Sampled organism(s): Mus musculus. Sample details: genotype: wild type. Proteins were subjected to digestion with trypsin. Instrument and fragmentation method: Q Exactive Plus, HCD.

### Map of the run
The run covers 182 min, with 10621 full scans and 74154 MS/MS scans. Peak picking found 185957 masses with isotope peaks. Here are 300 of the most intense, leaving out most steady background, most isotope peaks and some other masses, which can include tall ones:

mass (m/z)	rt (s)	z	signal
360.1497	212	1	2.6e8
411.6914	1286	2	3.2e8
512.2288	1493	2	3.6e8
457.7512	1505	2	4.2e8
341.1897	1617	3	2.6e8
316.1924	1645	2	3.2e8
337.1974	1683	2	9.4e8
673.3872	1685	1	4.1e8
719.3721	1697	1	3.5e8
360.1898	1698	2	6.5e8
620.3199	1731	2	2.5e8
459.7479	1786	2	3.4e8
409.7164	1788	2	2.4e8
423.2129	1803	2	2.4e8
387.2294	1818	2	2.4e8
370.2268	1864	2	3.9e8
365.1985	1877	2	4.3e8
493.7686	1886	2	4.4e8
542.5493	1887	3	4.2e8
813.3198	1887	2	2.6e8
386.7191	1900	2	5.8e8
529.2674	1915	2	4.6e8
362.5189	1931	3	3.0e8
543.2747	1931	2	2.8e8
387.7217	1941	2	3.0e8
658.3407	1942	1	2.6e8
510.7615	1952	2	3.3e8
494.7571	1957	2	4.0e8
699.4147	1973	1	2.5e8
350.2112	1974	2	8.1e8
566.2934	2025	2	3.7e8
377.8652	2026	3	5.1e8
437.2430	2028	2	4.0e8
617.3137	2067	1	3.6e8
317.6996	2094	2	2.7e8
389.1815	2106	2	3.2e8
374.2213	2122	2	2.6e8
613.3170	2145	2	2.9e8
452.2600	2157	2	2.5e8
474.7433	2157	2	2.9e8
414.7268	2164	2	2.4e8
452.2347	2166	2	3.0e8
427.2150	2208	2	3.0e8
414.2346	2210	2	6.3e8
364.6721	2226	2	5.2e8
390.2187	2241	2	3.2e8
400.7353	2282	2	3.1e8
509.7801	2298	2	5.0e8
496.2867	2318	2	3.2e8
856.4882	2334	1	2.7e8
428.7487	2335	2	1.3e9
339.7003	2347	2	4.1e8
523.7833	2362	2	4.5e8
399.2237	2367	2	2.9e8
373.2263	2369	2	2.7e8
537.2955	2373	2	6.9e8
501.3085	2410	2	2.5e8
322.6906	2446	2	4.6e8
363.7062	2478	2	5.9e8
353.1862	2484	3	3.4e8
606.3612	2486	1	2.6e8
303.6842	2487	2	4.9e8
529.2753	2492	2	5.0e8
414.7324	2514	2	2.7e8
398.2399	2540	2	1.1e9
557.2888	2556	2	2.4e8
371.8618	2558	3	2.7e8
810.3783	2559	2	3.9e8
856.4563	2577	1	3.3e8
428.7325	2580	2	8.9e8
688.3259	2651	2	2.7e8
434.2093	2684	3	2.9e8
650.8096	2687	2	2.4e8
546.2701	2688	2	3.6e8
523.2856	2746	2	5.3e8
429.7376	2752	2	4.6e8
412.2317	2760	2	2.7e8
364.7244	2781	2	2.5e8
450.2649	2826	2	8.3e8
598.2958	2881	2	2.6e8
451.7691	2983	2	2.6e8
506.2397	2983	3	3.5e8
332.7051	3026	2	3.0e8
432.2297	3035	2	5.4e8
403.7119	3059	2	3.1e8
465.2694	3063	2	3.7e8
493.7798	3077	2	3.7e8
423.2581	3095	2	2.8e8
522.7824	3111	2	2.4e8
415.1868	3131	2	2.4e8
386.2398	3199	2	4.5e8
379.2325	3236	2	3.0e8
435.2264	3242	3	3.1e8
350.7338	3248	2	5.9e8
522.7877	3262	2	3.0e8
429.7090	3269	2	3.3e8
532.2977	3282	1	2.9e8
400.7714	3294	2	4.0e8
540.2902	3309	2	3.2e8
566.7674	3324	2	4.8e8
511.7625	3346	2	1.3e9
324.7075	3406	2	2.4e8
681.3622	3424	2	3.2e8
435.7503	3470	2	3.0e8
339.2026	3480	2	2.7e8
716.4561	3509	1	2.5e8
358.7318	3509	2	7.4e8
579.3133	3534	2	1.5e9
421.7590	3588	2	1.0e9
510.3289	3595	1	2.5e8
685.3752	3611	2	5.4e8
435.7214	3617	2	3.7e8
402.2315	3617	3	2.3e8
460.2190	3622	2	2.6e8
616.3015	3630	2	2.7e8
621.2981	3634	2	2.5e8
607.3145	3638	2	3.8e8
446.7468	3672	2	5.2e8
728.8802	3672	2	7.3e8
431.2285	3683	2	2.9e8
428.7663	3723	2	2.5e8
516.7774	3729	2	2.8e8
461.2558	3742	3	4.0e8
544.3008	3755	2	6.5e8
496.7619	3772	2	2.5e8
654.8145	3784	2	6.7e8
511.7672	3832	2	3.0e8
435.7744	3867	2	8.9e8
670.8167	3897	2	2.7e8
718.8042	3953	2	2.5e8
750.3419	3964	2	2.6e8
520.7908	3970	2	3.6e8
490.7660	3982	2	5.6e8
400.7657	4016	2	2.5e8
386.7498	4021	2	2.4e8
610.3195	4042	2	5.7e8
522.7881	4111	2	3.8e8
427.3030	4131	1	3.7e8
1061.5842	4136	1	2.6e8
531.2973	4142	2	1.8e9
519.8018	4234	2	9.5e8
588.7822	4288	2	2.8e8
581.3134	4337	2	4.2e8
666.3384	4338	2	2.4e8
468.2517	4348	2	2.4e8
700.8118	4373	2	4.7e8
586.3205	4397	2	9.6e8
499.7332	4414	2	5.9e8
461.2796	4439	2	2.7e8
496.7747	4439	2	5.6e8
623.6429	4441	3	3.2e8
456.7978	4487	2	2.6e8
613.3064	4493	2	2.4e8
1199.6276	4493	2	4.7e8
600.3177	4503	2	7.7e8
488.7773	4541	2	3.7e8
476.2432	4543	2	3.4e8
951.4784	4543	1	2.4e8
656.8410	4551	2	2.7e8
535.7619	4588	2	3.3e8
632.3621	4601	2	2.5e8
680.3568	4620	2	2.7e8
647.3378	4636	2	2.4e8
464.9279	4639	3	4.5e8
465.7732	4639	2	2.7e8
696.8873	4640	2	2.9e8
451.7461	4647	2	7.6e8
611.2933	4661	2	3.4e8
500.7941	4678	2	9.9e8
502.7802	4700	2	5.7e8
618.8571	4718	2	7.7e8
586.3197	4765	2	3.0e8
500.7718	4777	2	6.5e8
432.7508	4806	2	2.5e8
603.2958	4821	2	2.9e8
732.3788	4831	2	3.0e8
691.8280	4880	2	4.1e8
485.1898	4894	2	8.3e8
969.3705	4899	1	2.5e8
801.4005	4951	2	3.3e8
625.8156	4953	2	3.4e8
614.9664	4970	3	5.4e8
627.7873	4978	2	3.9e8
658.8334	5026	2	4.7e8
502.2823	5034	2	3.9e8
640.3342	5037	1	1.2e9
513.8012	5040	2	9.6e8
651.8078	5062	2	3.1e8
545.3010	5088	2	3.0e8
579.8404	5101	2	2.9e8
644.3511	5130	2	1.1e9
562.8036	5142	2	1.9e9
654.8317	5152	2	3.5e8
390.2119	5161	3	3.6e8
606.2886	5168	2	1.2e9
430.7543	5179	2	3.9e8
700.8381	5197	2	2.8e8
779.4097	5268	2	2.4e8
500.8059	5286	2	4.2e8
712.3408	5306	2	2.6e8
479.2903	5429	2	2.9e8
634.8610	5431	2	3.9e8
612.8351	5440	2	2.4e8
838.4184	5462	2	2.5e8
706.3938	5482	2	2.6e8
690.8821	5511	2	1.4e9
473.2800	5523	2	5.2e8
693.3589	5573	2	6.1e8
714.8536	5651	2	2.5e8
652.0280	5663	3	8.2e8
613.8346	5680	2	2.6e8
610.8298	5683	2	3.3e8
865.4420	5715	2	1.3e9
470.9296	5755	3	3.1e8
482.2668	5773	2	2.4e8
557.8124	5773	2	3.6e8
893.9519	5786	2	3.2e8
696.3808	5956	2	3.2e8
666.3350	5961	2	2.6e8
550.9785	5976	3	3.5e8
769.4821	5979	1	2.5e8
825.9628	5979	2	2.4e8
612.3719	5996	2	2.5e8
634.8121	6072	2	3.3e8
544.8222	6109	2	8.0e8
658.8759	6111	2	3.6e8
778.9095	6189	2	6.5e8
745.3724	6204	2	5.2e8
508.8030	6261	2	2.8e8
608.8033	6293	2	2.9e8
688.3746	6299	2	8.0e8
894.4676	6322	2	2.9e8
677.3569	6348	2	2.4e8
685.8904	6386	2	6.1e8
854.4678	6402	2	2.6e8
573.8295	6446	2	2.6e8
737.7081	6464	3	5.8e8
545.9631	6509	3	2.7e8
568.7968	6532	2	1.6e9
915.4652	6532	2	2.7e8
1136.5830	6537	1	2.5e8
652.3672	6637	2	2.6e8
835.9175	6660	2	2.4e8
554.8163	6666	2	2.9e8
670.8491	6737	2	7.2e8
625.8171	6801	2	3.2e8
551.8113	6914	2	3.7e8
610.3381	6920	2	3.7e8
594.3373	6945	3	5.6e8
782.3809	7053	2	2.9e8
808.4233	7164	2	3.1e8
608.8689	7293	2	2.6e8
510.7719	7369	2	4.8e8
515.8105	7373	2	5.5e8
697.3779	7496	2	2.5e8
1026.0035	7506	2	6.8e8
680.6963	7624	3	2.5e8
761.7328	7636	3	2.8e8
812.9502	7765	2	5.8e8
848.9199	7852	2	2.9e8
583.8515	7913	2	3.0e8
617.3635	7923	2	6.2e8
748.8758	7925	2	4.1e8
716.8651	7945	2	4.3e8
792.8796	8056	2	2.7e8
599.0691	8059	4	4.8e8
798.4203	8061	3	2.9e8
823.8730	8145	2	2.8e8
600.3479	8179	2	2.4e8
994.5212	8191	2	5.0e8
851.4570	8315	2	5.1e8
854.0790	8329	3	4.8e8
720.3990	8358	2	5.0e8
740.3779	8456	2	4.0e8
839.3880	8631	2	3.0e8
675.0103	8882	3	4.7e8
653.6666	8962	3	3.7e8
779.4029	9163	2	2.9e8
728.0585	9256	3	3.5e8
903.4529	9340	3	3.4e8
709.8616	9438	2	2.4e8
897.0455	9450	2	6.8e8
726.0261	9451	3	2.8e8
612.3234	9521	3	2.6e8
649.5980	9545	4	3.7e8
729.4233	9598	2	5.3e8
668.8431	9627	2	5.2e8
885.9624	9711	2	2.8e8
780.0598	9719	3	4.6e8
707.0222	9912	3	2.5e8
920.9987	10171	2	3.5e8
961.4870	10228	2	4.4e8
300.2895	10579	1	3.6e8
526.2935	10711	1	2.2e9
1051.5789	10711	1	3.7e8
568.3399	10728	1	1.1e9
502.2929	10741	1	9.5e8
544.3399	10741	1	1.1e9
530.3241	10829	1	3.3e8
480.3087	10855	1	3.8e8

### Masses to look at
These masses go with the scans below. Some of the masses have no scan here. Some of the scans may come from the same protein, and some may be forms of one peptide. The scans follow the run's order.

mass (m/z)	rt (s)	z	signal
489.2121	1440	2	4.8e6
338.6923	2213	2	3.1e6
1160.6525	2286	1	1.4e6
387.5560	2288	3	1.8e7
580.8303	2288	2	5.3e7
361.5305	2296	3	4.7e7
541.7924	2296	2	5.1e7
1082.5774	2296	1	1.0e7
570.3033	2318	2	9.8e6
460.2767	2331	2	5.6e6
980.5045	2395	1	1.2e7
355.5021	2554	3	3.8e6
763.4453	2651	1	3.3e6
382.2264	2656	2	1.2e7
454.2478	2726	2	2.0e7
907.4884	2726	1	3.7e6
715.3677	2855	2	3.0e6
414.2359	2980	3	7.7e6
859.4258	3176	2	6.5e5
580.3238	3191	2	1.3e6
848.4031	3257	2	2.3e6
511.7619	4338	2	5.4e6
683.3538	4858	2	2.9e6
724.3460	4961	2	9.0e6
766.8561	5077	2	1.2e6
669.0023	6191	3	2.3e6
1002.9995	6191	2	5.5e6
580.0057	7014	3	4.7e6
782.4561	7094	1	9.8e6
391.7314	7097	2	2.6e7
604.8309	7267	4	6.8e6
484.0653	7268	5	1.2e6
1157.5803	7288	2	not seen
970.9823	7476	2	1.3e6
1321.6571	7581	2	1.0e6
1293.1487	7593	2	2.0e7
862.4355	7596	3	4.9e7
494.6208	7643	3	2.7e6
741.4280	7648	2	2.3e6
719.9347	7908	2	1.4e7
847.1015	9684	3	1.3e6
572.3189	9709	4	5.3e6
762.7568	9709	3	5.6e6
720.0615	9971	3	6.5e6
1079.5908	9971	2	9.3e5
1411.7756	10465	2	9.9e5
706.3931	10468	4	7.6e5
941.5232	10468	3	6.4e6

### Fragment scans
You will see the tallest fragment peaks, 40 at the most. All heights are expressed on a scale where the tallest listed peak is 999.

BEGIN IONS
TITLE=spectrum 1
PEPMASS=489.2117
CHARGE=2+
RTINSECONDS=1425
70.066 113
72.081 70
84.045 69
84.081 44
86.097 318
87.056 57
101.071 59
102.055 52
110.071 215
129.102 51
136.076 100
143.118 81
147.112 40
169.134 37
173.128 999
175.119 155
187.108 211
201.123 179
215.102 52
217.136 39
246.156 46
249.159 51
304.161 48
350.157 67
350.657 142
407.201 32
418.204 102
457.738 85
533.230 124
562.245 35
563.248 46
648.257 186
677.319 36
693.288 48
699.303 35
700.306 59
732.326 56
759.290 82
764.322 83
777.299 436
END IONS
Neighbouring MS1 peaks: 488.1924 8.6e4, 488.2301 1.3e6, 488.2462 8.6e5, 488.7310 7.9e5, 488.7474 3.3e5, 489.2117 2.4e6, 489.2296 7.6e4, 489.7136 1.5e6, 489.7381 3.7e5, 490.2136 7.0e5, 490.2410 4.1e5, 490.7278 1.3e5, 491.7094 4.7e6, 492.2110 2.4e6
Explained peaks: 173.128 a2 | 777.299 y6 | 86.097 imm. L/I | 648.257 y5 | 201.123 b2 | 175.119 y1 | 533.230 y4 | 418.204 y3 | 759.290 y6-H2O | 84.045 imm. E-H2O | 87.056 imm. N | 102.055 imm. E | 304.161 y2
Call: SLEDDNER (prob. 99%)
Protein: ERC protein 2 (Erc2, Q6PH08)

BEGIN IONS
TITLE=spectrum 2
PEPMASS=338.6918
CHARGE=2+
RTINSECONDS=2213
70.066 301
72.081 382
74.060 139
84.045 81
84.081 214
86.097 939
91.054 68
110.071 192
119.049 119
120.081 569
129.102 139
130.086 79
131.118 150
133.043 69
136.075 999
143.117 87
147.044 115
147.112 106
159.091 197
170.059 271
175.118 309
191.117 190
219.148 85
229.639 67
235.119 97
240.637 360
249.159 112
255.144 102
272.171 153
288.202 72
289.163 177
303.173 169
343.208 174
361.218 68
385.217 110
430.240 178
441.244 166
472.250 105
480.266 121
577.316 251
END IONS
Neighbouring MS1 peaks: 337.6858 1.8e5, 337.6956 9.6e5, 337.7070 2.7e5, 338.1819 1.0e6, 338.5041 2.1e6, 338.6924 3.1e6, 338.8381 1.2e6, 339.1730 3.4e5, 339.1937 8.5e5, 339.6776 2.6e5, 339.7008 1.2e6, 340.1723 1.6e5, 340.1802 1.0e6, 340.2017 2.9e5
Explained peaks: -
Call: unassigned

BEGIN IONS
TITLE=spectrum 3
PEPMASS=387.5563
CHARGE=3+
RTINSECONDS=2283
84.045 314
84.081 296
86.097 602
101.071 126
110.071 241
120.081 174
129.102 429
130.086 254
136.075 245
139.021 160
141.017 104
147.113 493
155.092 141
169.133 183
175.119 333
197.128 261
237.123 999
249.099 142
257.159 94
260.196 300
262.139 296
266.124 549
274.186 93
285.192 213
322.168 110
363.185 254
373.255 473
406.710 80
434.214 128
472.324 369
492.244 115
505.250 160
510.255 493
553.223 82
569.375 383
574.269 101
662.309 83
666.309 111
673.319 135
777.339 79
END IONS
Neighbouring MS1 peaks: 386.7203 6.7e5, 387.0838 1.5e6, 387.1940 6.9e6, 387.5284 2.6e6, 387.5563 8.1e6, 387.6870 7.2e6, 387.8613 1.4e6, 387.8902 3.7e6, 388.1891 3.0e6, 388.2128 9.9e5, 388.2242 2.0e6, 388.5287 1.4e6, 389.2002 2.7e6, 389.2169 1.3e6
Explained peaks: 266.124 b2 | 373.255 y3 | 569.375 y5 | 472.324 y4 | 175.119 y1 | 84.045 imm. Q-NH3 | 110.071 imm. H | 285.192 y5²⁺ | 505.250 b5 | 249.099 b2-NH3 | 434.214 b4 | 101.071 imm. Q | 574.269 b6-H2O | 257.159 y2-NH3 | 274.186 y2
Call: HQPAASPVVVR (prob. 99%)
Protein: Myelin-associated oligodendrocyte basic protein (Mobp, Q9D2P8)

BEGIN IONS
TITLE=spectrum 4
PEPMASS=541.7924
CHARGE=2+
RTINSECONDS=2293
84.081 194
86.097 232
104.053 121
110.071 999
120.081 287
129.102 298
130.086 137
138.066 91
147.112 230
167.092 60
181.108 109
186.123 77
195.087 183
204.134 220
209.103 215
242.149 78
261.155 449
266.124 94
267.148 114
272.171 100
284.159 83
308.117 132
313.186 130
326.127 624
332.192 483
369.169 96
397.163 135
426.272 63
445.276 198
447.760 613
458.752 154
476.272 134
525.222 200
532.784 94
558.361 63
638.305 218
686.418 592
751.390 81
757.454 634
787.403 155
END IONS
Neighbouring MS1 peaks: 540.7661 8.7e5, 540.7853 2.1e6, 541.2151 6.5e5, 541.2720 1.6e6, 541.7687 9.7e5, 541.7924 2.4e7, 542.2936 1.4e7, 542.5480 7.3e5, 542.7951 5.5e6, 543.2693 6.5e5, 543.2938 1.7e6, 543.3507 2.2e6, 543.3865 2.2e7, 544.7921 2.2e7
Explained peaks: 110.071 imm. H | 757.454 y9 | 326.127 b3 | 447.760 y10²⁺ | 686.418 y8 | 332.192 y4 | 261.155 y3 | 129.102 y1-H2O | 86.097 imm. L/I | 147.112 y1 | 204.134 y2 | 638.305 b7 | 209.103 int(HA) | 525.222 b6 | 445.276 y5 | 84.081 imm. K-NH3 | 195.087 int(GH) | 130.086 y1-NH3 | 397.163 b4 | 476.272 y11²⁺ | 308.117 b3-H2O | 313.186 int(AGAI) | 104.053 imm. M | 181.108 int(HA-CO) | 369.169 a4 | 532.784 p-H2O²⁺ | 266.124 int(GHA) | 751.390 b8 | 242.149 int(GAI) | 186.123 y2-H2O | 558.361 y6 | 167.092 int(GH-CO)
Call: MGHAGAIIAGGK (prob. 99%)
Protein: Succinate--CoA ligase [ADP/GDP-forming] subunit alpha, mitochondrial (Suclg1, Q9WUM5)

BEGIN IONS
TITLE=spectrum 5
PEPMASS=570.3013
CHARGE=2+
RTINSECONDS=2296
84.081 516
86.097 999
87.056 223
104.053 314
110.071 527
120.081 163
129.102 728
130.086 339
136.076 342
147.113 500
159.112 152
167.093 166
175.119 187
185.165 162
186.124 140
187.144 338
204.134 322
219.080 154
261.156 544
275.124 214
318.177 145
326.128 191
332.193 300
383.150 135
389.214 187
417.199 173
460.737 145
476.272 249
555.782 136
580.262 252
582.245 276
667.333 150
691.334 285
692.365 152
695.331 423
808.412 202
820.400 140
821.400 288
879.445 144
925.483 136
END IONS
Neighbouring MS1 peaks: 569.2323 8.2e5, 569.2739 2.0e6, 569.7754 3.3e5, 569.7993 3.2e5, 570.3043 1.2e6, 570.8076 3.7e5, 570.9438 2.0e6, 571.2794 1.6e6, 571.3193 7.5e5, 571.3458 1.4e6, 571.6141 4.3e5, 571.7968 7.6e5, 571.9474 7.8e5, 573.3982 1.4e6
Explained peaks: 86.097 imm. L/I | 129.102 y1-H2O | 261.156 y3 | 110.071 imm. H | 84.081 imm. K-NH3 | 147.113 y1 | 695.331 b7 | 130.086 y1-NH3 | 204.134 y2 | 104.053 imm. M | 332.193 y4 | 582.245 b6 | 476.272 y10²⁺ | 808.412 b8 | 667.333 a7 | 879.445 b9 | 186.124 y2-H2O | 383.150 b3
Call: MGH[Carbamidomethyl]AGAIIAGGK (prob. 40%); else [Carbamidomethyl]-MGHAGAIIAGGK (prob. 30%)
The site of the modification is ambiguous.
Protein: Succinate--CoA ligase [ADP/GDP-forming] subunit alpha, mitochondrial (Suclg1, Q9WUM5), if the peptide is right

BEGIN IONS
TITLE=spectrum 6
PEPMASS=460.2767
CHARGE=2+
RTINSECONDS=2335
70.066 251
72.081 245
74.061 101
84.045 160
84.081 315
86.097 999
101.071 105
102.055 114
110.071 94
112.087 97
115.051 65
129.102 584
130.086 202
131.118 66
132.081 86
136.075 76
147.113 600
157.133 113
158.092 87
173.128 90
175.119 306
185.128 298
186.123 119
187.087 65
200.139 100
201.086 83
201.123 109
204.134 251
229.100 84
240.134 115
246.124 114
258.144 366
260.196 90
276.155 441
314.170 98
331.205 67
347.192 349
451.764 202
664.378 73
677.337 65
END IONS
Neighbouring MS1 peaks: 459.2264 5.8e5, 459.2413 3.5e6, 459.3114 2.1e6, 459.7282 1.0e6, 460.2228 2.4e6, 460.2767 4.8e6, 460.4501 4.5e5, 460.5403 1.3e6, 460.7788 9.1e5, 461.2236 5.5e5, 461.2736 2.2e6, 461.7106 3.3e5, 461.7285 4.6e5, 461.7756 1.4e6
Explained peaks: 86.097 imm. L/I | 276.155 y5²⁺ | 175.119 y1 | 72.081 imm. V | 451.764 p-NH3²⁺ | 112.087 imm. R-NH3 | 158.092 y1-NH3 | 136.075 imm. Y | 664.378 y6
Call: RVLVYGGR (prob. 90%)
Protein: Dihydropteridine reductase (Qdpr, Q8BVI4)

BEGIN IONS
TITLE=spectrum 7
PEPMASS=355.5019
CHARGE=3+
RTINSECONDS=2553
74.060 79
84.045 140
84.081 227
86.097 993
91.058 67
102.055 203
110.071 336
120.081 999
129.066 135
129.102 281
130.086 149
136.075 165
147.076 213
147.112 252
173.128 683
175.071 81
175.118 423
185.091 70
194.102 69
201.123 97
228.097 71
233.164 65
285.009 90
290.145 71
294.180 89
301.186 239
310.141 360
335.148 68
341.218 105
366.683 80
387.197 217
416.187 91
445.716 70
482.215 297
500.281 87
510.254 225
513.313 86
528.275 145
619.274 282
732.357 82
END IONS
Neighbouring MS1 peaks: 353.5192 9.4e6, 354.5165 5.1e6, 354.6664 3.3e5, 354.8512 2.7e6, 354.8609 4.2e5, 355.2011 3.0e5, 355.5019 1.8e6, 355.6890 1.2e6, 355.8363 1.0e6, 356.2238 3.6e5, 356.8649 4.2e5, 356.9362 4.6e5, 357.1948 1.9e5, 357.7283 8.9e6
Explained peaks: 120.081 imm. F | 86.097 imm. L/I | 175.118 y1 | 310.141 y4²⁺ | 110.071 imm. H | 482.215 y3 | 619.274 y4 | 147.076 a2 | 732.357 y5 | 175.071 b2 | 366.683 y5²⁺ | 445.716 y7²⁺ | 335.148 y2
Call: SSSALHFC[Carbamidomethyl]R (prob. 99%)
Protein: Corrinoid adenosyltransferase MMAB (Mmab, Q9D273)

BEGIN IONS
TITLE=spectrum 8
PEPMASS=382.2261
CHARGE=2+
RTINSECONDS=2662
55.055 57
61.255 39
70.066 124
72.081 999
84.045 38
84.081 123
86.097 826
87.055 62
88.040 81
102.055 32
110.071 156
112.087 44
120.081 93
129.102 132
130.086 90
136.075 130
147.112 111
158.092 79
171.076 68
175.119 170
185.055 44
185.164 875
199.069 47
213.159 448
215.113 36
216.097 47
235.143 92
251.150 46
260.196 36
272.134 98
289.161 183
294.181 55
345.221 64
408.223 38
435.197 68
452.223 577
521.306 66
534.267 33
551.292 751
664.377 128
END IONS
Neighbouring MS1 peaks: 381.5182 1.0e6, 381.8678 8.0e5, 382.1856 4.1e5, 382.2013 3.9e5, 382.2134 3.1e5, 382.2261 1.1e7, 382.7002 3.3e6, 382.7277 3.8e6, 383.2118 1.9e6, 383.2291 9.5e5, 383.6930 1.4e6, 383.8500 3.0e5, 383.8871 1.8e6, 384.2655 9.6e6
Explained peaks: 72.081 imm. V | 185.164 a2 | 86.097 imm. L/I | 551.292 y5 | 452.223 y4 | 213.159 b2 | 289.161 y3 | 175.119 y1 | 136.075 imm. Y | 664.377 y6 | 272.134 y3-NH3 | 158.092 y1-NH3 | 435.197 y4-NH3 | 112.087 imm. R-NH3 | 215.113 y2-NH3 | 534.267 y5-NH3
Call: VLVYGGR (prob. 99%)
Protein: Dihydropteridine reductase (Qdpr, Q8BVI4)

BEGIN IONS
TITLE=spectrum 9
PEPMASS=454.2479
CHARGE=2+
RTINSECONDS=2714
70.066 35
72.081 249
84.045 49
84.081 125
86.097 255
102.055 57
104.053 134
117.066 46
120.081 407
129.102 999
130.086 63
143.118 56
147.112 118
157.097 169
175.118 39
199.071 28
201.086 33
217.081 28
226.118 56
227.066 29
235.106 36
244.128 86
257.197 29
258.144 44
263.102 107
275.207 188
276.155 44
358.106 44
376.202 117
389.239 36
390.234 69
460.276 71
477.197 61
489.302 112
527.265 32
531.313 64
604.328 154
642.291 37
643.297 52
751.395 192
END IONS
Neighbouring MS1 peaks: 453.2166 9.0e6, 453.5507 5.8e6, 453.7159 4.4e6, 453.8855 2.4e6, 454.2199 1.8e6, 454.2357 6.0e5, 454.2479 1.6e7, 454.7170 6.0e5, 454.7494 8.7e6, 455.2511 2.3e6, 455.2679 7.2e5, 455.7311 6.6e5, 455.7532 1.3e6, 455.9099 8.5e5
Explained peaks: 129.102 a2 | 120.081 imm. F | 72.081 imm. V | 751.395 y6 | 275.207 y2 | 157.097 b2 | 604.328 y5 | 84.081 imm. K-NH3 | 147.112 y1 | 376.202 y6²⁺ | 489.302 y4 | 263.102 int(FD) | 244.128 int(DK) | 390.234 y3 | 130.086 y1-NH3 | 477.197 int(FDVD) | 235.106 int(FD-CO) | 257.197 y2-H2O
Call: GVFDVDKK (prob. 99%)
Protein: Succinyl-CoA:3-ketoacid coenzyme A transferase 1, mitochondrial (Oxct1, Q9D0K2)

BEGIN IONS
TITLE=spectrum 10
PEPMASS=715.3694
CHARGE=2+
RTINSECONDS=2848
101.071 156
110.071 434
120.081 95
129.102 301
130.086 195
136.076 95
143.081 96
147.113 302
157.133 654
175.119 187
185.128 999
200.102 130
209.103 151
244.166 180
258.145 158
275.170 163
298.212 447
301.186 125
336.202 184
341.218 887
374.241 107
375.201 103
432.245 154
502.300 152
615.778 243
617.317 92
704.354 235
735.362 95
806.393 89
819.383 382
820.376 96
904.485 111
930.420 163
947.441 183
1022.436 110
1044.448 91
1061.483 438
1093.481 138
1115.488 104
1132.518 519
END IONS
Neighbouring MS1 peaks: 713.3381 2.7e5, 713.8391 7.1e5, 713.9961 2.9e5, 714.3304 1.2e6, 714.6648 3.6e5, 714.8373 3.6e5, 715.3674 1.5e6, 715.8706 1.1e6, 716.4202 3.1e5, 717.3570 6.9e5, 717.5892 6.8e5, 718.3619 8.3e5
Explained peaks: 185.128 b2 | 157.133 a2 | 1132.518 y10 | 298.212 b3 | 1061.483 y9 | 819.383 y7 | 147.113 y1 | 129.102 y1-H2O | 704.354 y6 | 130.086 y1-NH3 | 947.441 y8 | 930.420 y8-NH3 | 275.170 y2 | 258.145 y2-NH3 | 101.071 imm. Q | 502.300 y4 | 374.241 y3 | 1115.488 y10-NH3 | 1044.448 y9-NH3
Call: ALLANQDSDQVQK (prob. 99%)
Protein: Serine--tRNA ligase, mitochondrial (Sars2, Q9JJL8)

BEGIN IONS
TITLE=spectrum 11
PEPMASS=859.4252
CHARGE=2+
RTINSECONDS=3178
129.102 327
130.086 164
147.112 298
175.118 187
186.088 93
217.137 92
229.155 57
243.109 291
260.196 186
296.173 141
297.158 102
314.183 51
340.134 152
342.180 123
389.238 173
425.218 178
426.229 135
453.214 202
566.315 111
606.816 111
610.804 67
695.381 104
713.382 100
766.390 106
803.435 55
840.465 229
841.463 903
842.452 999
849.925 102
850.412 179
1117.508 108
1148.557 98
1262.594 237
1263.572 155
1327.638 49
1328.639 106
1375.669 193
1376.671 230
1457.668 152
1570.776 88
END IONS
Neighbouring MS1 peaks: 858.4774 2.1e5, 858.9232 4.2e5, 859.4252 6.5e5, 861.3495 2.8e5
Explained peaks: 129.102 y1-H2O | 147.112 y1 | 243.109 b3 | 1262.594 y10 | 1376.671 y11 iso1 | 1375.669 y11 | 260.196 y2 | 850.412 p-NH3²⁺ | 389.238 y3 | 130.086 y1-NH3 | 1457.668 b13 | 342.180 b4 | 766.390 y13²⁺ | 849.925 p-H2O²⁺ | 1148.557 y9 | 186.088 b2 | 803.435 y6 | 314.183 a4
Call: ANGVLNTEDREEEIK selected as M+1 (prob. 99%)
Protein: ERC protein 2 (Erc2, Q6PH08)

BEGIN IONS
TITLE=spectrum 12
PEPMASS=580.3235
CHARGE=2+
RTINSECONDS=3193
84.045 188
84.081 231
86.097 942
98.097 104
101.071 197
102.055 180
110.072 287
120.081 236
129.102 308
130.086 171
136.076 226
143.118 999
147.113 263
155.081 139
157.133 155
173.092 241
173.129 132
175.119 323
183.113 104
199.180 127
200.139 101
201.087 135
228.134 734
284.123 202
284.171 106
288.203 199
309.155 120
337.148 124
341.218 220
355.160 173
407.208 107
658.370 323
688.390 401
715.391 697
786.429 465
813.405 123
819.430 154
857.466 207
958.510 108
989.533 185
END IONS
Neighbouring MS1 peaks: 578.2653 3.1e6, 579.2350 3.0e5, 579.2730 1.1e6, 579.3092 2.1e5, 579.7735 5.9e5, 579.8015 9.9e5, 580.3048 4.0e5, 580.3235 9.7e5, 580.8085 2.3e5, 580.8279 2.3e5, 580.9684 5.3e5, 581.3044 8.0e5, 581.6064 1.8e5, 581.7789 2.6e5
Explained peaks: 143.118 a1 | 86.097 imm. L/I | 228.134 b2 | 688.390 y6 | 129.102 y1-H2O | 110.072 imm. H | 147.113 y1 | 84.081 imm. K-NH3 | 341.218 b3 | 989.533 y9 | 130.086 y1-NH3 | 819.430 y7 | 155.081 int(PG) | 284.171 y2 | 200.139 a2
Call: [Carbamidomethyl]-IGIMPGHIHK (prob. 80%)
Protein: Succinate--CoA ligase [ADP/GDP-forming] subunit alpha, mitochondrial (Suclg1, Q9WUM5), if the peptide is right

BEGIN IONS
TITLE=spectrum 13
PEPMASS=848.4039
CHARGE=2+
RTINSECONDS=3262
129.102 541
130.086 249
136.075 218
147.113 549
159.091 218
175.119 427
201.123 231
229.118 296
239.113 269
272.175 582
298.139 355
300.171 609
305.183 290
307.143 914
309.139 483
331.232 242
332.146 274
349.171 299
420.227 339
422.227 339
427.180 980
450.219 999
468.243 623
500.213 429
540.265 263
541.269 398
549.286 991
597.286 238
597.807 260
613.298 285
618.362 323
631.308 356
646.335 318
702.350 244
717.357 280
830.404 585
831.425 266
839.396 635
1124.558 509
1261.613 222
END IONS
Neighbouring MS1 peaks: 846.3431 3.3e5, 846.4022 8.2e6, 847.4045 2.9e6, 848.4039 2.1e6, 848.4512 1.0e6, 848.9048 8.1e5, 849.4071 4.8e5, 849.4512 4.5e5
Explained peaks: 839.396 p-H2O²⁺ | 468.243 y4 | 147.113 y1 | 129.102 y1-H2O | 1124.558 y10 | 631.308 y11²⁺ | 305.183 y3 | 130.086 y1-NH3 | 597.286 y5 | 1261.613 y11 | 136.075 imm. Y
Call: Q[Deamidated]GTFHSQQALEYGTK (prob. 45%); else QGTFHSQQALEYGTK selected as M+1 (prob. 35%)
The 1 Da shift has two readings: isotope or deamidation.
Protein: Succinate--CoA ligase [ADP/GDP-forming] subunit alpha, mitochondrial (Suclg1, Q9WUM5), if the peptide is right

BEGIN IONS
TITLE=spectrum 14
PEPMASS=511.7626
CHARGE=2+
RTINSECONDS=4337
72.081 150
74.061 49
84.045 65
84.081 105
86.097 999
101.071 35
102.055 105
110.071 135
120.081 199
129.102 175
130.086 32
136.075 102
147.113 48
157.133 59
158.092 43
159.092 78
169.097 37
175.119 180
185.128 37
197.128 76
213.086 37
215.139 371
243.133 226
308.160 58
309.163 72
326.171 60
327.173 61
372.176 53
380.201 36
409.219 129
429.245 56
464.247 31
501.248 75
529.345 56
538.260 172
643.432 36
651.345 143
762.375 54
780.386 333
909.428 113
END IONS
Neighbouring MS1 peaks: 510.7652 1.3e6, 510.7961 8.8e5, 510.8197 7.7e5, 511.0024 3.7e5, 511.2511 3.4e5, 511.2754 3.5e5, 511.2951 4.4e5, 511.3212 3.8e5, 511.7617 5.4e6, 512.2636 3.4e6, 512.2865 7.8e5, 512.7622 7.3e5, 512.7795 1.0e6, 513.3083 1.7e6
Explained peaks: 86.097 imm. L/I | 215.139 a2 | 780.386 y6 | 243.133 b2 | 120.081 imm. F | 175.119 y1 | 538.260 y4 | 651.345 y5 | 409.219 y3 | 909.428 y7 | 102.055 imm. E | 84.045 imm. E-H2O | 762.375 y6-H2O | 372.176 b3 | 158.092 y1-NH3
Call: LEEIESFR (prob. 99%)
Protein: ERC protein 2 (Erc2, Q6PH08)

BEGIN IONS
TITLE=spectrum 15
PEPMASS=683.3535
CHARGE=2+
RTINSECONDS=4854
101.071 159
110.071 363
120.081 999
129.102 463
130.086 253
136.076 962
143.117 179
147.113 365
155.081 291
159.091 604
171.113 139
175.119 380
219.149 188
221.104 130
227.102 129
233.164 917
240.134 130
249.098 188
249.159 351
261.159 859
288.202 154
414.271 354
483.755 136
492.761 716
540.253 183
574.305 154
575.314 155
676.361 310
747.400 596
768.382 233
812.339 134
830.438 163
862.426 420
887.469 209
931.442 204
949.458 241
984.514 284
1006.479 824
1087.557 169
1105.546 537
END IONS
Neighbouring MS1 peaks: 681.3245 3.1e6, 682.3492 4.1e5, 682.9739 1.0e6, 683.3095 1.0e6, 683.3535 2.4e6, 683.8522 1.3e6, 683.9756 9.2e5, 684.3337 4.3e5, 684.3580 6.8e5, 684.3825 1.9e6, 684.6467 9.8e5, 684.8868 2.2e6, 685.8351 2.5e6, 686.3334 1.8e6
Explained peaks: 120.081 imm. F | 233.164 a2 | 261.159 b2 | 1006.479 y10 | 747.400 y7 | 1105.546 y11 | 862.426 y8 | 175.119 y1 | 676.361 y6 | 949.458 b10 | 931.442 b10-H2O | 575.314 y5 | 288.202 y2
Call: IFVGSN[Deamidated]ATGTELR (prob. 99%)
Protein: Synaptotagmin-2 (Syt2, P46097)

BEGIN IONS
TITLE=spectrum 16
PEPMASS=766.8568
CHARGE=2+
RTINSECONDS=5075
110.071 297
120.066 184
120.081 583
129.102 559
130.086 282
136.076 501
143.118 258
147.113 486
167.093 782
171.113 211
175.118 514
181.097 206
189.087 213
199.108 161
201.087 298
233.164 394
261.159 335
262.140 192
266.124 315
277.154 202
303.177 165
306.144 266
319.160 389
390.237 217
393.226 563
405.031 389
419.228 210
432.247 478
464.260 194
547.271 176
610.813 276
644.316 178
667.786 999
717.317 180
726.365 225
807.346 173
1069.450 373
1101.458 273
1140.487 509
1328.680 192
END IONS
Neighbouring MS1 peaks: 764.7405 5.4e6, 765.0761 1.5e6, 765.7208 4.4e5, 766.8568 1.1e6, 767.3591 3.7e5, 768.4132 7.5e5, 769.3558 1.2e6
Explained peaks: 667.786 y11²⁺ | 120.081 imm. F | 393.226 b3 | 129.102 y1-H2O | 1140.487 y10 | 147.113 y1 | 432.247 y4 | 319.160 y3 | 1069.450 y9 | 266.124 int(H[Carbamidomethyl]A) | 110.071 imm. H | 130.086 y1-NH3 | 1101.458 b9 | 143.118 int(LG-CO) | 726.365 b6 | 171.113 int(LG) | 464.260 b4 | 262.140 y2 | 717.317 y12²⁺ | 547.271 y5 | 807.346 y7
Call: VVH[Carbamidomethyl]AFDMEDLGDK (prob. 90%)
Protein: CDGSH iron-sulfur domain-containing protein 1 (Cisd1, Q91WS0)

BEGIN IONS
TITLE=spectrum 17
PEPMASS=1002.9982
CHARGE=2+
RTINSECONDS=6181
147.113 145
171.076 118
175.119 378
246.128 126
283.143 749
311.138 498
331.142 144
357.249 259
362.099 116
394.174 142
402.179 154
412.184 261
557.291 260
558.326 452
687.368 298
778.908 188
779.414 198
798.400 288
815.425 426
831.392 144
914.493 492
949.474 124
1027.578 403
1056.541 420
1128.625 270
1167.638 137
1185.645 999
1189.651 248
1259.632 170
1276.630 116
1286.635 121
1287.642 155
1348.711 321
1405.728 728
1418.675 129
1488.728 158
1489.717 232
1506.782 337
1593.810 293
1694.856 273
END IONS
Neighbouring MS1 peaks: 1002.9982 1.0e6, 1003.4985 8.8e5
Explained peaks: 1185.645 y12 | 283.143 a2 | 1405.728 y14 | 311.138 b2 | 914.493 y9 | 558.326 y6 | 815.425 y8 | 1027.578 y10 | 1506.782 y15 | 1348.711 y13 | 687.368 y7 | 1593.810 y16 | 798.400 y8-NH3 | 1694.856 y17 | 1128.625 y11 | 412.184 b3 | 357.249 y3 | 147.113 y1 | 394.174 b3-H2O | 1167.638 y12-H2O
Call: FYTSTGYGTLVQEGGSPIK (prob. 99%)
Protein: Succinyl-CoA:3-ketoacid coenzyme A transferase 1, mitochondrial (Oxct1, Q9D0K2)

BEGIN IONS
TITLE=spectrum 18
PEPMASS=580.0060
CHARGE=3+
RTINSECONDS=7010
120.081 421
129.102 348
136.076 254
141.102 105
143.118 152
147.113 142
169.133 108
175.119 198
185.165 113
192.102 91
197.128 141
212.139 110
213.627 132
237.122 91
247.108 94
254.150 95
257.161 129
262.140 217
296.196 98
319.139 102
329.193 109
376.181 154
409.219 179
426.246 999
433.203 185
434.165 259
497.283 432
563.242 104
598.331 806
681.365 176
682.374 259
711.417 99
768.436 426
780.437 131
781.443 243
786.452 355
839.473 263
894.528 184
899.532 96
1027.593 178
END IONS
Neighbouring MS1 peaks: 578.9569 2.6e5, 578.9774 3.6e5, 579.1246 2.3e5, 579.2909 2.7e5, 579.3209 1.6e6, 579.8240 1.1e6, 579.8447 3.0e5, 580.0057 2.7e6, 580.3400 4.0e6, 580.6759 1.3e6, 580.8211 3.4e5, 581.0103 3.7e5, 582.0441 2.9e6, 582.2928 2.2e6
Explained peaks: 426.246 y4 | 598.331 y6 | 497.283 y5 | 768.436 y8 | 120.081 b2-H2O²⁺ | 786.452 b7 | 839.473 y9 | 175.119 y1 | 409.219 y4-NH3 | 1027.593 b10 | 197.128 int(PV) | 213.627 y4²⁺ | 257.161 b2 | 329.193 y3 | 169.133 int(PV-CO) | 711.417 y7 | 296.196 int(PVV) | 899.532 b8
Call: AK[Carbamidomethyl]PVVSFIAGITAPPGR (prob. 40%); else [Carbamidomethyl]-AKPVVSFIAGITAPPGR (prob. 30%)
The site of the modification is ambiguous.
Protein: Succinate--CoA ligase [ADP/GDP-forming] subunit alpha, mitochondrial (Suclg1, Q9WUM5), if the peptide is right

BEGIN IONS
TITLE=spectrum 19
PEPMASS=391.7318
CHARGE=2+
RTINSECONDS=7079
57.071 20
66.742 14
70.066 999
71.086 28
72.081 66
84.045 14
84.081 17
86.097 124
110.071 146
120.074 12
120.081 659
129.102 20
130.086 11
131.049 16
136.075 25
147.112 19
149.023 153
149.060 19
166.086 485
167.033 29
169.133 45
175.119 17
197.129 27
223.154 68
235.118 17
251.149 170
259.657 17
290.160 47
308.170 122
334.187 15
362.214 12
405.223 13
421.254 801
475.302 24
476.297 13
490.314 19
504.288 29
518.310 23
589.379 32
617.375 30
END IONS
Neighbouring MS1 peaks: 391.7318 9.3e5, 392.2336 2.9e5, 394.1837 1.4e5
Explained peaks: 70.066 imm. P | 421.254 b4 | 120.081 imm. F | 166.086 y1 | 251.149 b2 | 110.071 imm. H | 86.097 imm. L/I | 308.170 b3 | 223.154 a2 | 72.081 imm. V | 290.160 b3-H2O | 169.133 int(PV-CO) | 589.379 a6 | 617.375 b6 | 197.129 int(PV) | 518.310 b5 | 490.314 a5 | 259.657 b5²⁺
Call: HLGLPVF (prob. 90%)
Protein: Succinate--CoA ligase [ADP/GDP-forming] subunit alpha, mitochondrial (Suclg1, Q9WUM5)

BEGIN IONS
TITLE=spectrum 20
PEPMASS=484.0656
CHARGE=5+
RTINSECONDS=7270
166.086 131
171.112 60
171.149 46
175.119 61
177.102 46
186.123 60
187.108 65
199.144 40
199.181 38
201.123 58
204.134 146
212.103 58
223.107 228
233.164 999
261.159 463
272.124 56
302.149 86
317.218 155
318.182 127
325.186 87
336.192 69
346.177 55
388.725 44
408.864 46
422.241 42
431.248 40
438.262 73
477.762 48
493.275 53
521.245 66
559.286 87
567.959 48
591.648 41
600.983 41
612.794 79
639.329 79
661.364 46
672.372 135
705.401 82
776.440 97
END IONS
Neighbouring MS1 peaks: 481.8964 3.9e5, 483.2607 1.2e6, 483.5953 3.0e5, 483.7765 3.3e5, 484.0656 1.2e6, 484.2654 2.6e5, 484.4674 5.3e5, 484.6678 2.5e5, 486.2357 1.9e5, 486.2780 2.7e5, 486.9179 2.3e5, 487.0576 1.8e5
Explained peaks: 317.218 y3 | 204.134 y2 | 639.329 b16³⁺ | 187.108 y2-NH3 | 175.119 b3-H2O²⁺ | 186.123 y2-H2O | 567.959 b14³⁺ | 600.983 b15³⁺
Call: RPIAQWHSLKPEEEVDALLGK (prob. 90%)
Protein: Synaptotagmin-2 (Syt2, P46097)

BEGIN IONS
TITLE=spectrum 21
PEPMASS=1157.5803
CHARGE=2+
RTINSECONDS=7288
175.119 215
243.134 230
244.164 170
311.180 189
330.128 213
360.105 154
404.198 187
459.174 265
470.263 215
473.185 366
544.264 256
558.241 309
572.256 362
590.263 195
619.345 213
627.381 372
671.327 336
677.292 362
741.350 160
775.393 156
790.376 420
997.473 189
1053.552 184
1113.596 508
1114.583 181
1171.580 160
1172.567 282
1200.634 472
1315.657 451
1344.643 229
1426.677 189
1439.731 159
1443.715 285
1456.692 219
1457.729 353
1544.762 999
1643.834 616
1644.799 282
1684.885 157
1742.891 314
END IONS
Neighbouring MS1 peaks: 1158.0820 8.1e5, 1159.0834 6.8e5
Explained peaks: 1544.762 y14 | 1643.834 y15 | 1113.596 y10 | 1200.634 y11 | 1315.657 y12 | 790.376 y7 | 473.185 b4 | 572.256 b5 | 677.292 y6 | 671.327 b6 | 1742.891 y16 | 1443.715 y13 | 459.174 int(EDDV) | 544.264 a5 | 243.134 b2 | 330.128 int(DDV) | 590.263 y5 | 1426.677 y13-NH3 | 404.198 y3 | 244.164 y2 | 360.105 int(EDD)
Call: IEDDVVVTQDSPLILSADC[Carbamidomethyl]PK (prob. 99%)
Protein: Xaa-Pro aminopeptidase 3 (Xpnpep3, B7ZMP1)

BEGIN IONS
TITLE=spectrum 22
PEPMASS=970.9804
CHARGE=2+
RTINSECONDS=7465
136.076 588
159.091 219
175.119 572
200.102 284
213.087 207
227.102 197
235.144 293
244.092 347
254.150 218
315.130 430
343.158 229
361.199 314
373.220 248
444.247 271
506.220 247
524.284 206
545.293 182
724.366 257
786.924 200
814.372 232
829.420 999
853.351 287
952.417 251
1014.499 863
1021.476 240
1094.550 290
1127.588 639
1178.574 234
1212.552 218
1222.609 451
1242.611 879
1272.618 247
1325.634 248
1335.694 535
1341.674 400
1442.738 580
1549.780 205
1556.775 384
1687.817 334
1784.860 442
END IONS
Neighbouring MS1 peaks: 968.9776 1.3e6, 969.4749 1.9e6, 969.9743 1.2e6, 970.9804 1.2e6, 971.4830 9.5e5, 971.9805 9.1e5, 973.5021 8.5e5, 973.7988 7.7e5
Explained peaks: 829.420 y6 | 1242.611 y10 | 1014.499 y8 | 1127.588 y9 | 1442.738 y12 | 175.119 y1 | 1784.860 y15 | 1341.674 y11 | 1556.775 y13 | 1687.817 y14 | 361.199 y2 | 1094.550 b10-H2O | 814.372 b7 | 159.091 imm. W | 254.150 b2
Call: [Carbamidomethyl]-VPMNTVDLGQPIEEWR (prob. 80%)
Protein: Synaptotagmin-2 (Syt2, P46097), if the peptide is right

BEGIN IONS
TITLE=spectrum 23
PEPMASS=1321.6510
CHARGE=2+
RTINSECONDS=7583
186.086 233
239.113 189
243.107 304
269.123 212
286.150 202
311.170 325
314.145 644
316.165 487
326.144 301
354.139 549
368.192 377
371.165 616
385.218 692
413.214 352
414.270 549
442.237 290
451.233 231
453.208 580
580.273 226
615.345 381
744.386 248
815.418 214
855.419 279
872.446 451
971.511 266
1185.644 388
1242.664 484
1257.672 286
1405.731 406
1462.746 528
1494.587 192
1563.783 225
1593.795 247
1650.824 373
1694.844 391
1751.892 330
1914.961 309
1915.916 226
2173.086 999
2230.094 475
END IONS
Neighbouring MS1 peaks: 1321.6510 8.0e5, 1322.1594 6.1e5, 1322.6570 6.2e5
Explained peaks: -
Call: no peptide assigned

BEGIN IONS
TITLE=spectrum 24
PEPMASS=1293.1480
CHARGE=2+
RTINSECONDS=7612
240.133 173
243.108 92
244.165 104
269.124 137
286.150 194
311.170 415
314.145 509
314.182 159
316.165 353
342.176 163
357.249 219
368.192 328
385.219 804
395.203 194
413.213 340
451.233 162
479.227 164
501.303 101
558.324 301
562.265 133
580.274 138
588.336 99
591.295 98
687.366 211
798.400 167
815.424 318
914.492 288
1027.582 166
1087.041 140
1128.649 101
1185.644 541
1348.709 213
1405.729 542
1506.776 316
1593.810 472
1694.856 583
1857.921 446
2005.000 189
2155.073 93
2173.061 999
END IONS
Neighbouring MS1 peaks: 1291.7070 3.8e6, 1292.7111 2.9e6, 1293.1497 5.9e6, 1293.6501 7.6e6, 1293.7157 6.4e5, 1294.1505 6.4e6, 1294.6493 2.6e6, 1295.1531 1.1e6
Against scan 17, this peptide measures about 580.30 Da heavier. Recurring here: scan 17's y9, y10, y12, y13, y14, y15, y16 and y17.
Explained peaks: 2173.061 y21 | 385.219 a6 | 1694.856 y17 | 1405.729 y14 | 1185.644 y12 | 314.145 b5 | 1593.810 y16 | 1857.921 y18 | 316.165 int(PAF) | 413.213 b6 | 815.424 y8 | 1506.776 y15 | 558.324 y6 | 914.492 y9 | 357.249 y3 | 1348.709 y13 | 687.366 y7 | 395.203 b6-H2O | 286.150 a5 | 2005.000 y19 | 798.400 y8-NH3 | 1027.582 y10 | 479.227 int(PAFY) | 1087.041 y21²⁺ | 580.274 int(PAFYT) | 501.303 y5 | 2155.073 y21-H2O | 243.108 int(GGAG)
Call: AGGAGVPAFYTSTGYGTLVQEGGSPIK (prob. 99%)
Protein: Succinyl-CoA:3-ketoacid coenzyme A transferase 1, mitochondrial (Oxct1, Q9D0K2)

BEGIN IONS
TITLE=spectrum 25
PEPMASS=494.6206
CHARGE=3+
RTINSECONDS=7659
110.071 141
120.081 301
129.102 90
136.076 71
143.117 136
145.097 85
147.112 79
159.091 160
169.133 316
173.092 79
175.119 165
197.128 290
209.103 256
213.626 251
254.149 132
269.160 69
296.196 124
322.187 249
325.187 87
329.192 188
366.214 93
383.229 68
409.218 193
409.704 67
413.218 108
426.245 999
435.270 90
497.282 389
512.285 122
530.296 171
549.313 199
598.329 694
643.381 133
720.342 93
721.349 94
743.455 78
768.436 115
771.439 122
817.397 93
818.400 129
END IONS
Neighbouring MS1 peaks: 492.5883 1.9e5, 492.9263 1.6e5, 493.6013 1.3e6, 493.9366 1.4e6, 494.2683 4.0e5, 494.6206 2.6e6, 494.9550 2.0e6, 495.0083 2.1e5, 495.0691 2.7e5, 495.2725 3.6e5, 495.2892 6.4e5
Explained peaks: 426.245 y4 | 598.329 y6 | 497.282 y5 | 169.133 a2 | 120.081 imm. F | 197.128 b2 | 213.626 y4²⁺ | 409.218 y4-NH3 | 329.192 y3 | 530.296 b5 | 175.119 y1 | 643.381 b6 | 296.196 b3 | 771.439 b8 | 512.285 b5-H2O | 768.436 y8 | 145.097 int(TA-CO) | 173.092 int(TA) | 383.229 b4
Call: PVVSFIAGITAPPGR (prob. 99%)
Protein: Succinate--CoA ligase [ADP/GDP-forming] subunit alpha, mitochondrial (Suclg1, Q9WUM5)

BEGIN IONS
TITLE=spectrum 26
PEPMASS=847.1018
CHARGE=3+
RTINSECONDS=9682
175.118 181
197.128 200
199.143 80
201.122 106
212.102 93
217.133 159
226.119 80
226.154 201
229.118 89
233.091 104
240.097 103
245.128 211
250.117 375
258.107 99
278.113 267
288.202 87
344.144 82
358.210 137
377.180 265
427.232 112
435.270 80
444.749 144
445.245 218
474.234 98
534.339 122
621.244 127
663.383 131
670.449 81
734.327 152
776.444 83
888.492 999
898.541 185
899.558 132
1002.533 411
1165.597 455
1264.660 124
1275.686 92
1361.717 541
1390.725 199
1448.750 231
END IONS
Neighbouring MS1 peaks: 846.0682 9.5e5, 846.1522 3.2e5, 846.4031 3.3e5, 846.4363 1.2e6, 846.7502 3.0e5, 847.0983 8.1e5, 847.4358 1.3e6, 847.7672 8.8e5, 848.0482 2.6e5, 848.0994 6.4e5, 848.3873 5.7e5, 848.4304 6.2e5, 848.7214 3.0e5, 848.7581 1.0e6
Explained peaks: 888.492 y7 | 1361.717 y11 | 1165.597 y9 | 1002.533 y8 | 250.117 a2 | 278.113 b2 | 377.180 b3 | 1448.750 y12 | 445.245 int(PFLS) | 245.128 int(PF) | 197.128 int(PV) | 175.118 y1 | 217.133 int(PF-CO) | 734.327 b6 | 444.749 y7²⁺ | 358.210 int(IPF) | 663.383 y5 | 621.244 b5 | 1264.660 y10 | 534.339 y4 | 201.122 int(LS) | 240.097 int(QE-H2O) | 258.107 int(QE) | 474.234 int(PVYN) | 212.102 int(NP) | 229.118 int(VE) | 288.202 y2 | 344.144 int(VED) | 435.270 y3 | 226.119 int(PQ)
Call: NYVEDIPFLSPVYNPQEVFIR (prob. 99%)
Protein: Lysophosphatidic acid phosphatase type 6 (Acp6, Q8BP40)

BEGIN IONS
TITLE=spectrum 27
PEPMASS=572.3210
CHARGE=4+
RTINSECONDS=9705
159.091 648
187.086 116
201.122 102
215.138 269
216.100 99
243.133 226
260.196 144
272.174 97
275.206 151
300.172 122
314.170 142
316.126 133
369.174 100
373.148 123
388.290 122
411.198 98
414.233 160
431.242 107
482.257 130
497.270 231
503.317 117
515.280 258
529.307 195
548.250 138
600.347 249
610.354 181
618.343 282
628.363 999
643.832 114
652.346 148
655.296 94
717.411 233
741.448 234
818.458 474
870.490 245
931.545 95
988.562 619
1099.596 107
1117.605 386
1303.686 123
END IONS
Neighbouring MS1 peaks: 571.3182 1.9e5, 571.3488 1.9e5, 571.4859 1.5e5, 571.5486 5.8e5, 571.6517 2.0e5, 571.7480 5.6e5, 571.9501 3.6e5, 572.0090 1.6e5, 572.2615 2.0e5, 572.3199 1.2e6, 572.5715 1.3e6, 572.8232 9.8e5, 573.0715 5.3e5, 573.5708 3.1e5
Explained peaks: 628.363 b6 | 159.091 imm. W | 988.562 y9 | 818.458 y7 | 1117.605 y10 | 618.343 y5 | 215.138 int(LT) | 515.280 b5 | 870.490 b8 | 741.448 b7 | 717.411 y6 | 497.270 b5-H2O | 243.133 int(IE) | 610.354 b6-H2O | 414.233 b4 | 275.206 y2 | 652.346 y11²⁺ | 316.126 int(WE) | 1303.686 y11 | 373.148 int(WEG) | 388.290 y3 | 300.172 int(LW) | 503.317 y4 | 643.832 y11-NH3²⁺ | 1099.596 y10-H2O | 201.122 int(TV) | 272.174 int(LW-CO) | 931.545 y8
Call: KN[Deamidated]GLTLIELWEGLTVDDIKK (prob. 95%)
Protein: Succinyl-CoA:3-ketoacid coenzyme A transferase 1, mitochondrial (Oxct1, Q9D0K2)

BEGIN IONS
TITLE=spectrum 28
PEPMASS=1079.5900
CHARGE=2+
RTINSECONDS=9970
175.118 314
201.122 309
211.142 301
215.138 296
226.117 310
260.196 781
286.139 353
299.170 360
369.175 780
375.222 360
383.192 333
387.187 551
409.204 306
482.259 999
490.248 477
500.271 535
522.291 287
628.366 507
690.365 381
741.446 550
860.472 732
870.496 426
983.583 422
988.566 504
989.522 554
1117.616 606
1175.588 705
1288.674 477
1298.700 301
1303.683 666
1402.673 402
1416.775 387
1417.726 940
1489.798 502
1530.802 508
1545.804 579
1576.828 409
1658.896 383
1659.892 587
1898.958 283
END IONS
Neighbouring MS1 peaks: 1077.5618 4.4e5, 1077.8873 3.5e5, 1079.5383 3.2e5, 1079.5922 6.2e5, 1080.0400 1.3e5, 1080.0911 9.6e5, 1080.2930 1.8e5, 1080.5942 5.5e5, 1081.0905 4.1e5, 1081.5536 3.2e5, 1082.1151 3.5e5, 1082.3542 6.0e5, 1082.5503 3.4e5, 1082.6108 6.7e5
Compared with scan 27, this peptide measures about 128.09 Da lighter. Shared peaks include that scan's b6, b7 and b8. Moved by the same mass: that scan's y3 to 260.196 (y2 here), y4 to 375.222 (y3 here), y5 to 490.248 (y4 here), y7 to 690.365 (y6 here), y9 to 860.472 (y8 here).
Explained peaks: 1417.726 y12 | 260.196 y2 | 860.472 y8 | 1175.588 y10 | 989.522 y9 | 387.187 int(N[Deamidated]GLT) | 741.446 b7 | 1530.802 y13 | 628.366 b6 | 1288.674 y11 | 490.248 y4 | 870.496 b8 | 983.583 b9 | 690.365 y6 | 375.222 y3 | 286.139 int(N[Deamidated]GL) | 226.117 b2-H2O | 201.122 int(TV) | 1298.700 b11 | 215.138 int(LT) | 1898.958 b17
Call: KN[Deamidated]GLTLIELWEGLTVDDIK (prob. 85%)
Protein: Succinyl-CoA:3-ketoacid coenzyme A transferase 1, mitochondrial (Oxct1, Q9D0K2)

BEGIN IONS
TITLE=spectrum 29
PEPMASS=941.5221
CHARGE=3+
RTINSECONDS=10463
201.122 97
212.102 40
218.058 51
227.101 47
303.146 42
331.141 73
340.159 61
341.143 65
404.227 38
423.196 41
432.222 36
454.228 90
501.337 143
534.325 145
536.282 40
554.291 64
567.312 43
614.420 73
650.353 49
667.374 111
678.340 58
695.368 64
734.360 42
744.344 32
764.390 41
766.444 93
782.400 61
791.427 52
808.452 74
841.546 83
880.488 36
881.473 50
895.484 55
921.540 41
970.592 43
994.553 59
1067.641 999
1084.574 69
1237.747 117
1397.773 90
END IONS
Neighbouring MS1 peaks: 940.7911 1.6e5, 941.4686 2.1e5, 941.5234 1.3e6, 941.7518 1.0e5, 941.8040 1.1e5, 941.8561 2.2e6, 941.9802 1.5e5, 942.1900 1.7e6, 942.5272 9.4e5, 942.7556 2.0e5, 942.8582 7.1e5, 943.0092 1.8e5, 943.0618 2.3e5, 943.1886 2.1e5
Explained peaks: 1067.641 y10 | 534.325 y10²⁺ | 501.337 y5 | 1237.747 y12 | 201.122 a2 | 1397.773 y13 | 454.228 int(IPEN) | 841.546 y8 | 614.420 y6 | 331.141 int(GLC[Carbamidomethyl]) | 341.143 int(PEN) | 554.291 int(PNGATL) | 782.400 b8 | 340.159 int(PNGA) | 994.553 b10 | 895.484 b9 | 218.058 int(C[Carbamidomethyl]G) | 227.101 int(PE) | 567.312 int(PENLI) | 970.592 y9 | 764.390 b8-H2O | 212.102 int(PN)
Call: DIPNGATLLVGGFGLC[Carbamidomethyl]GIPENLIGALLK (prob. 90%)
Protein: Succinyl-CoA:3-ketoacid coenzyme A transferase 1, mitochondrial (Oxct1, Q9D0K2)

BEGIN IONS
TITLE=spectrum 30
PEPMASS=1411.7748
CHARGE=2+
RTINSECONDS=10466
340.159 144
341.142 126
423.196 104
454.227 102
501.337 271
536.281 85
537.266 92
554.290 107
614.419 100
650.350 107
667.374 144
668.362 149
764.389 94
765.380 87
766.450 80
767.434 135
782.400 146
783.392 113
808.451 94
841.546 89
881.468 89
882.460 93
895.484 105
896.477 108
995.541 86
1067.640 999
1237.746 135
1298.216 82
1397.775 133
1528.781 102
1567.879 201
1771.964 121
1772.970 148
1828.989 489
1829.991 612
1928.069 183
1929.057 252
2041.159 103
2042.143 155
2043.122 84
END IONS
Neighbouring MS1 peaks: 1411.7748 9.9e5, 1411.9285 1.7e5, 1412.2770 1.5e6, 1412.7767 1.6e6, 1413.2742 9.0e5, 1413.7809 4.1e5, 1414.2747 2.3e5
The same neutral mass as scan 29, in a different charge state and at about the same time. Shared peaks include scan 29's b8, b9, y5, y6, y8, y10, y12 and y13.
Explained peaks: 1067.640 y10 | 1829.991 y18 iso1 | 1828.989 y18 | 501.337 y5 | 1929.057 y19 iso1 | 1567.879 y15 | 1928.069 y19 | 1772.970 y17 iso1 | 782.400 b8 | 340.159 int(PNGA) | 1237.746 y12 | 1397.775 y13 | 341.142 int(PEN) | 1771.964 y17 | 554.290 int(PNGATL) | 895.484 b9 | 454.227 int(IPEN) | 614.419 y6 | 764.389 b8-H2O | 841.546 y8 | 765.380 b8-NH3
Call: DIPNGATLLVGGFGLC[Carbamidomethyl]GIPENLIGALLK (prob. 90%)
Protein: Succinyl-CoA:3-ketoacid coenzyme A transferase 1, mitochondrial (Oxct1, Q9D0K2)

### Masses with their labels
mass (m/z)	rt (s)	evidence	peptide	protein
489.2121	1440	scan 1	SLEDDNER	Erc2
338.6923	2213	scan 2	no label	-
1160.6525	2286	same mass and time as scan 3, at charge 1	HQPAASPVVVR	Mobp
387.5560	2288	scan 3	HQPAASPVVVR	Mobp
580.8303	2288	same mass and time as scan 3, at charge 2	HQPAASPVVVR	Mobp
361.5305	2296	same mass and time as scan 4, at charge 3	MGHAGAIIAGGK	Suclg1
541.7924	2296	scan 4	MGHAGAIIAGGK	Suclg1
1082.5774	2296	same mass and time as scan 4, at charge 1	MGHAGAIIAGGK	Suclg1
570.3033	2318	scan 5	MGH[Carbamidomethyl]AGAIIAGGK (only a guess)	Suclg1, if the peptide is right
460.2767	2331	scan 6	RVLVYGGR	Qdpr
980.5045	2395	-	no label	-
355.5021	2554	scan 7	SSSALHFC[Carbamidomethyl]R	Mmab
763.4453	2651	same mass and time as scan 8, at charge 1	VLVYGGR	Qdpr
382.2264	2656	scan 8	VLVYGGR	Qdpr
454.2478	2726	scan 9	GVFDVDKK	Oxct1
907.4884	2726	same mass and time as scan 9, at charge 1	GVFDVDKK	Oxct1
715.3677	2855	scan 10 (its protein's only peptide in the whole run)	ALLANQDSDQVQK	Sars2 (rests on one peptide)
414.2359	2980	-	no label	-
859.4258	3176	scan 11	ANGVLNTEDREEEIK selected as M+1	Erc2
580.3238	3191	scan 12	[Carbamidomethyl]-IGIMPGHIHK (uncertain)	Suclg1, if the peptide is right
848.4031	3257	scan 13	Q[Deamidated]GTFHSQQALEYGTK (only a guess)	Suclg1, if the peptide is right
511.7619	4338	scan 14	LEEIESFR	Erc2
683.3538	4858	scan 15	IFVGSN[Deamidated]ATGTELR	Syt2
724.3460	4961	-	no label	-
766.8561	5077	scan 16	VVH[Carbamidomethyl]AFDMEDLGDK	Cisd1
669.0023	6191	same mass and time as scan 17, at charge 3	FYTSTGYGTLVQEGGSPIK	Oxct1
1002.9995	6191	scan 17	FYTSTGYGTLVQEGGSPIK	Oxct1
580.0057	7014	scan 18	AK[Carbamidomethyl]PVVSFIAGITAPPGR (only a guess)	Suclg1, if the peptide is right
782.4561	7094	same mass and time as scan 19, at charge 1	HLGLPVF	Suclg1
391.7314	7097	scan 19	HLGLPVF	Suclg1
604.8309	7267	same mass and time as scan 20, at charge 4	RPIAQWHSLKPEEEVDALLGK	Syt2
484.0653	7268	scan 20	RPIAQWHSLKPEEEVDALLGK	Syt2
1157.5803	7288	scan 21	IEDDVVVTQDSPLILSADC[Carbamidomethyl]PK	Xpnpep3
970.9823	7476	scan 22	[Carbamidomethyl]-VPMNTVDLGQPIEEWR (uncertain)	Syt2, if the peptide is right
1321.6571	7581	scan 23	no label	-
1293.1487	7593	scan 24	AGGAGVPAFYTSTGYGTLVQEGGSPIK	Oxct1
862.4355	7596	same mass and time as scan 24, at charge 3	AGGAGVPAFYTSTGYGTLVQEGGSPIK	Oxct1
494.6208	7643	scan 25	PVVSFIAGITAPPGR	Suclg1
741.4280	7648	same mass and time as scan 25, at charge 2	PVVSFIAGITAPPGR	Suclg1
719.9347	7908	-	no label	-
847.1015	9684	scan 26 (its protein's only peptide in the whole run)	NYVEDIPFLSPVYNPQEVFIR	Acp6 (rests on one peptide)
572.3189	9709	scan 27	KN[Deamidated]GLTLIELWEGLTVDDIKK	Oxct1
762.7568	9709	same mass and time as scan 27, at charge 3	KN[Deamidated]GLTLIELWEGLTVDDIKK	Oxct1
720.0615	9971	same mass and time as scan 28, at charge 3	KN[Deamidated]GLTLIELWEGLTVDDIK	Oxct1
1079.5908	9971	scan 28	KN[Deamidated]GLTLIELWEGLTVDDIK	Oxct1
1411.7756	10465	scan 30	DIPNGATLLVGGFGLC[Carbamidomethyl]GIPENLIGALLK	Oxct1
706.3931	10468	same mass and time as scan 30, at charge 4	DIPNGATLLVGGFGLC[Carbamidomethyl]GIPENLIGALLK	Oxct1
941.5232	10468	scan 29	DIPNGATLLVGGFGLC[Carbamidomethyl]GIPENLIGALLK	Oxct1

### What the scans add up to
- Scans 1, 11 and 14: 3 peptides of ERC protein 2 (Erc2, Q6PH08). These scans cover residues 321-328, 406-420 and 612-619 of its 957 residues.
- Scans 4, 19 and 25: 3 peptides of Succinate--CoA ligase [ADP/GDP-forming] subunit alpha, mitochondrial (Suclg1, Q9WUM5). These scans cover residues 95-101, 281-295 and 297-308 of its 346 residues. Scans 5, 12, 13 and 18 may belong here too.
- Scans 6 and 8: 2 peptides of Dihydropteridine reductase (Qdpr, Q8BVI4). These scans cover residues 9-16 of its 241 residues.
- Scans 9, 17, 24, 27, 28, 29 and 30: 6 peptides of Succinyl-CoA:3-ketoacid coenzyme A transferase 1, mitochondrial (Oxct1, Q9D0K2). These scans cover residues 52-79, 147-173 and 474-500 of its 520 residues.
- Scans 15 and 20: 2 peptides of Synaptotagmin-2 (Syt2, P46097). These scans cover residues 377-389 and 400-420 of its 422 residues. Scan 22 may belong here too.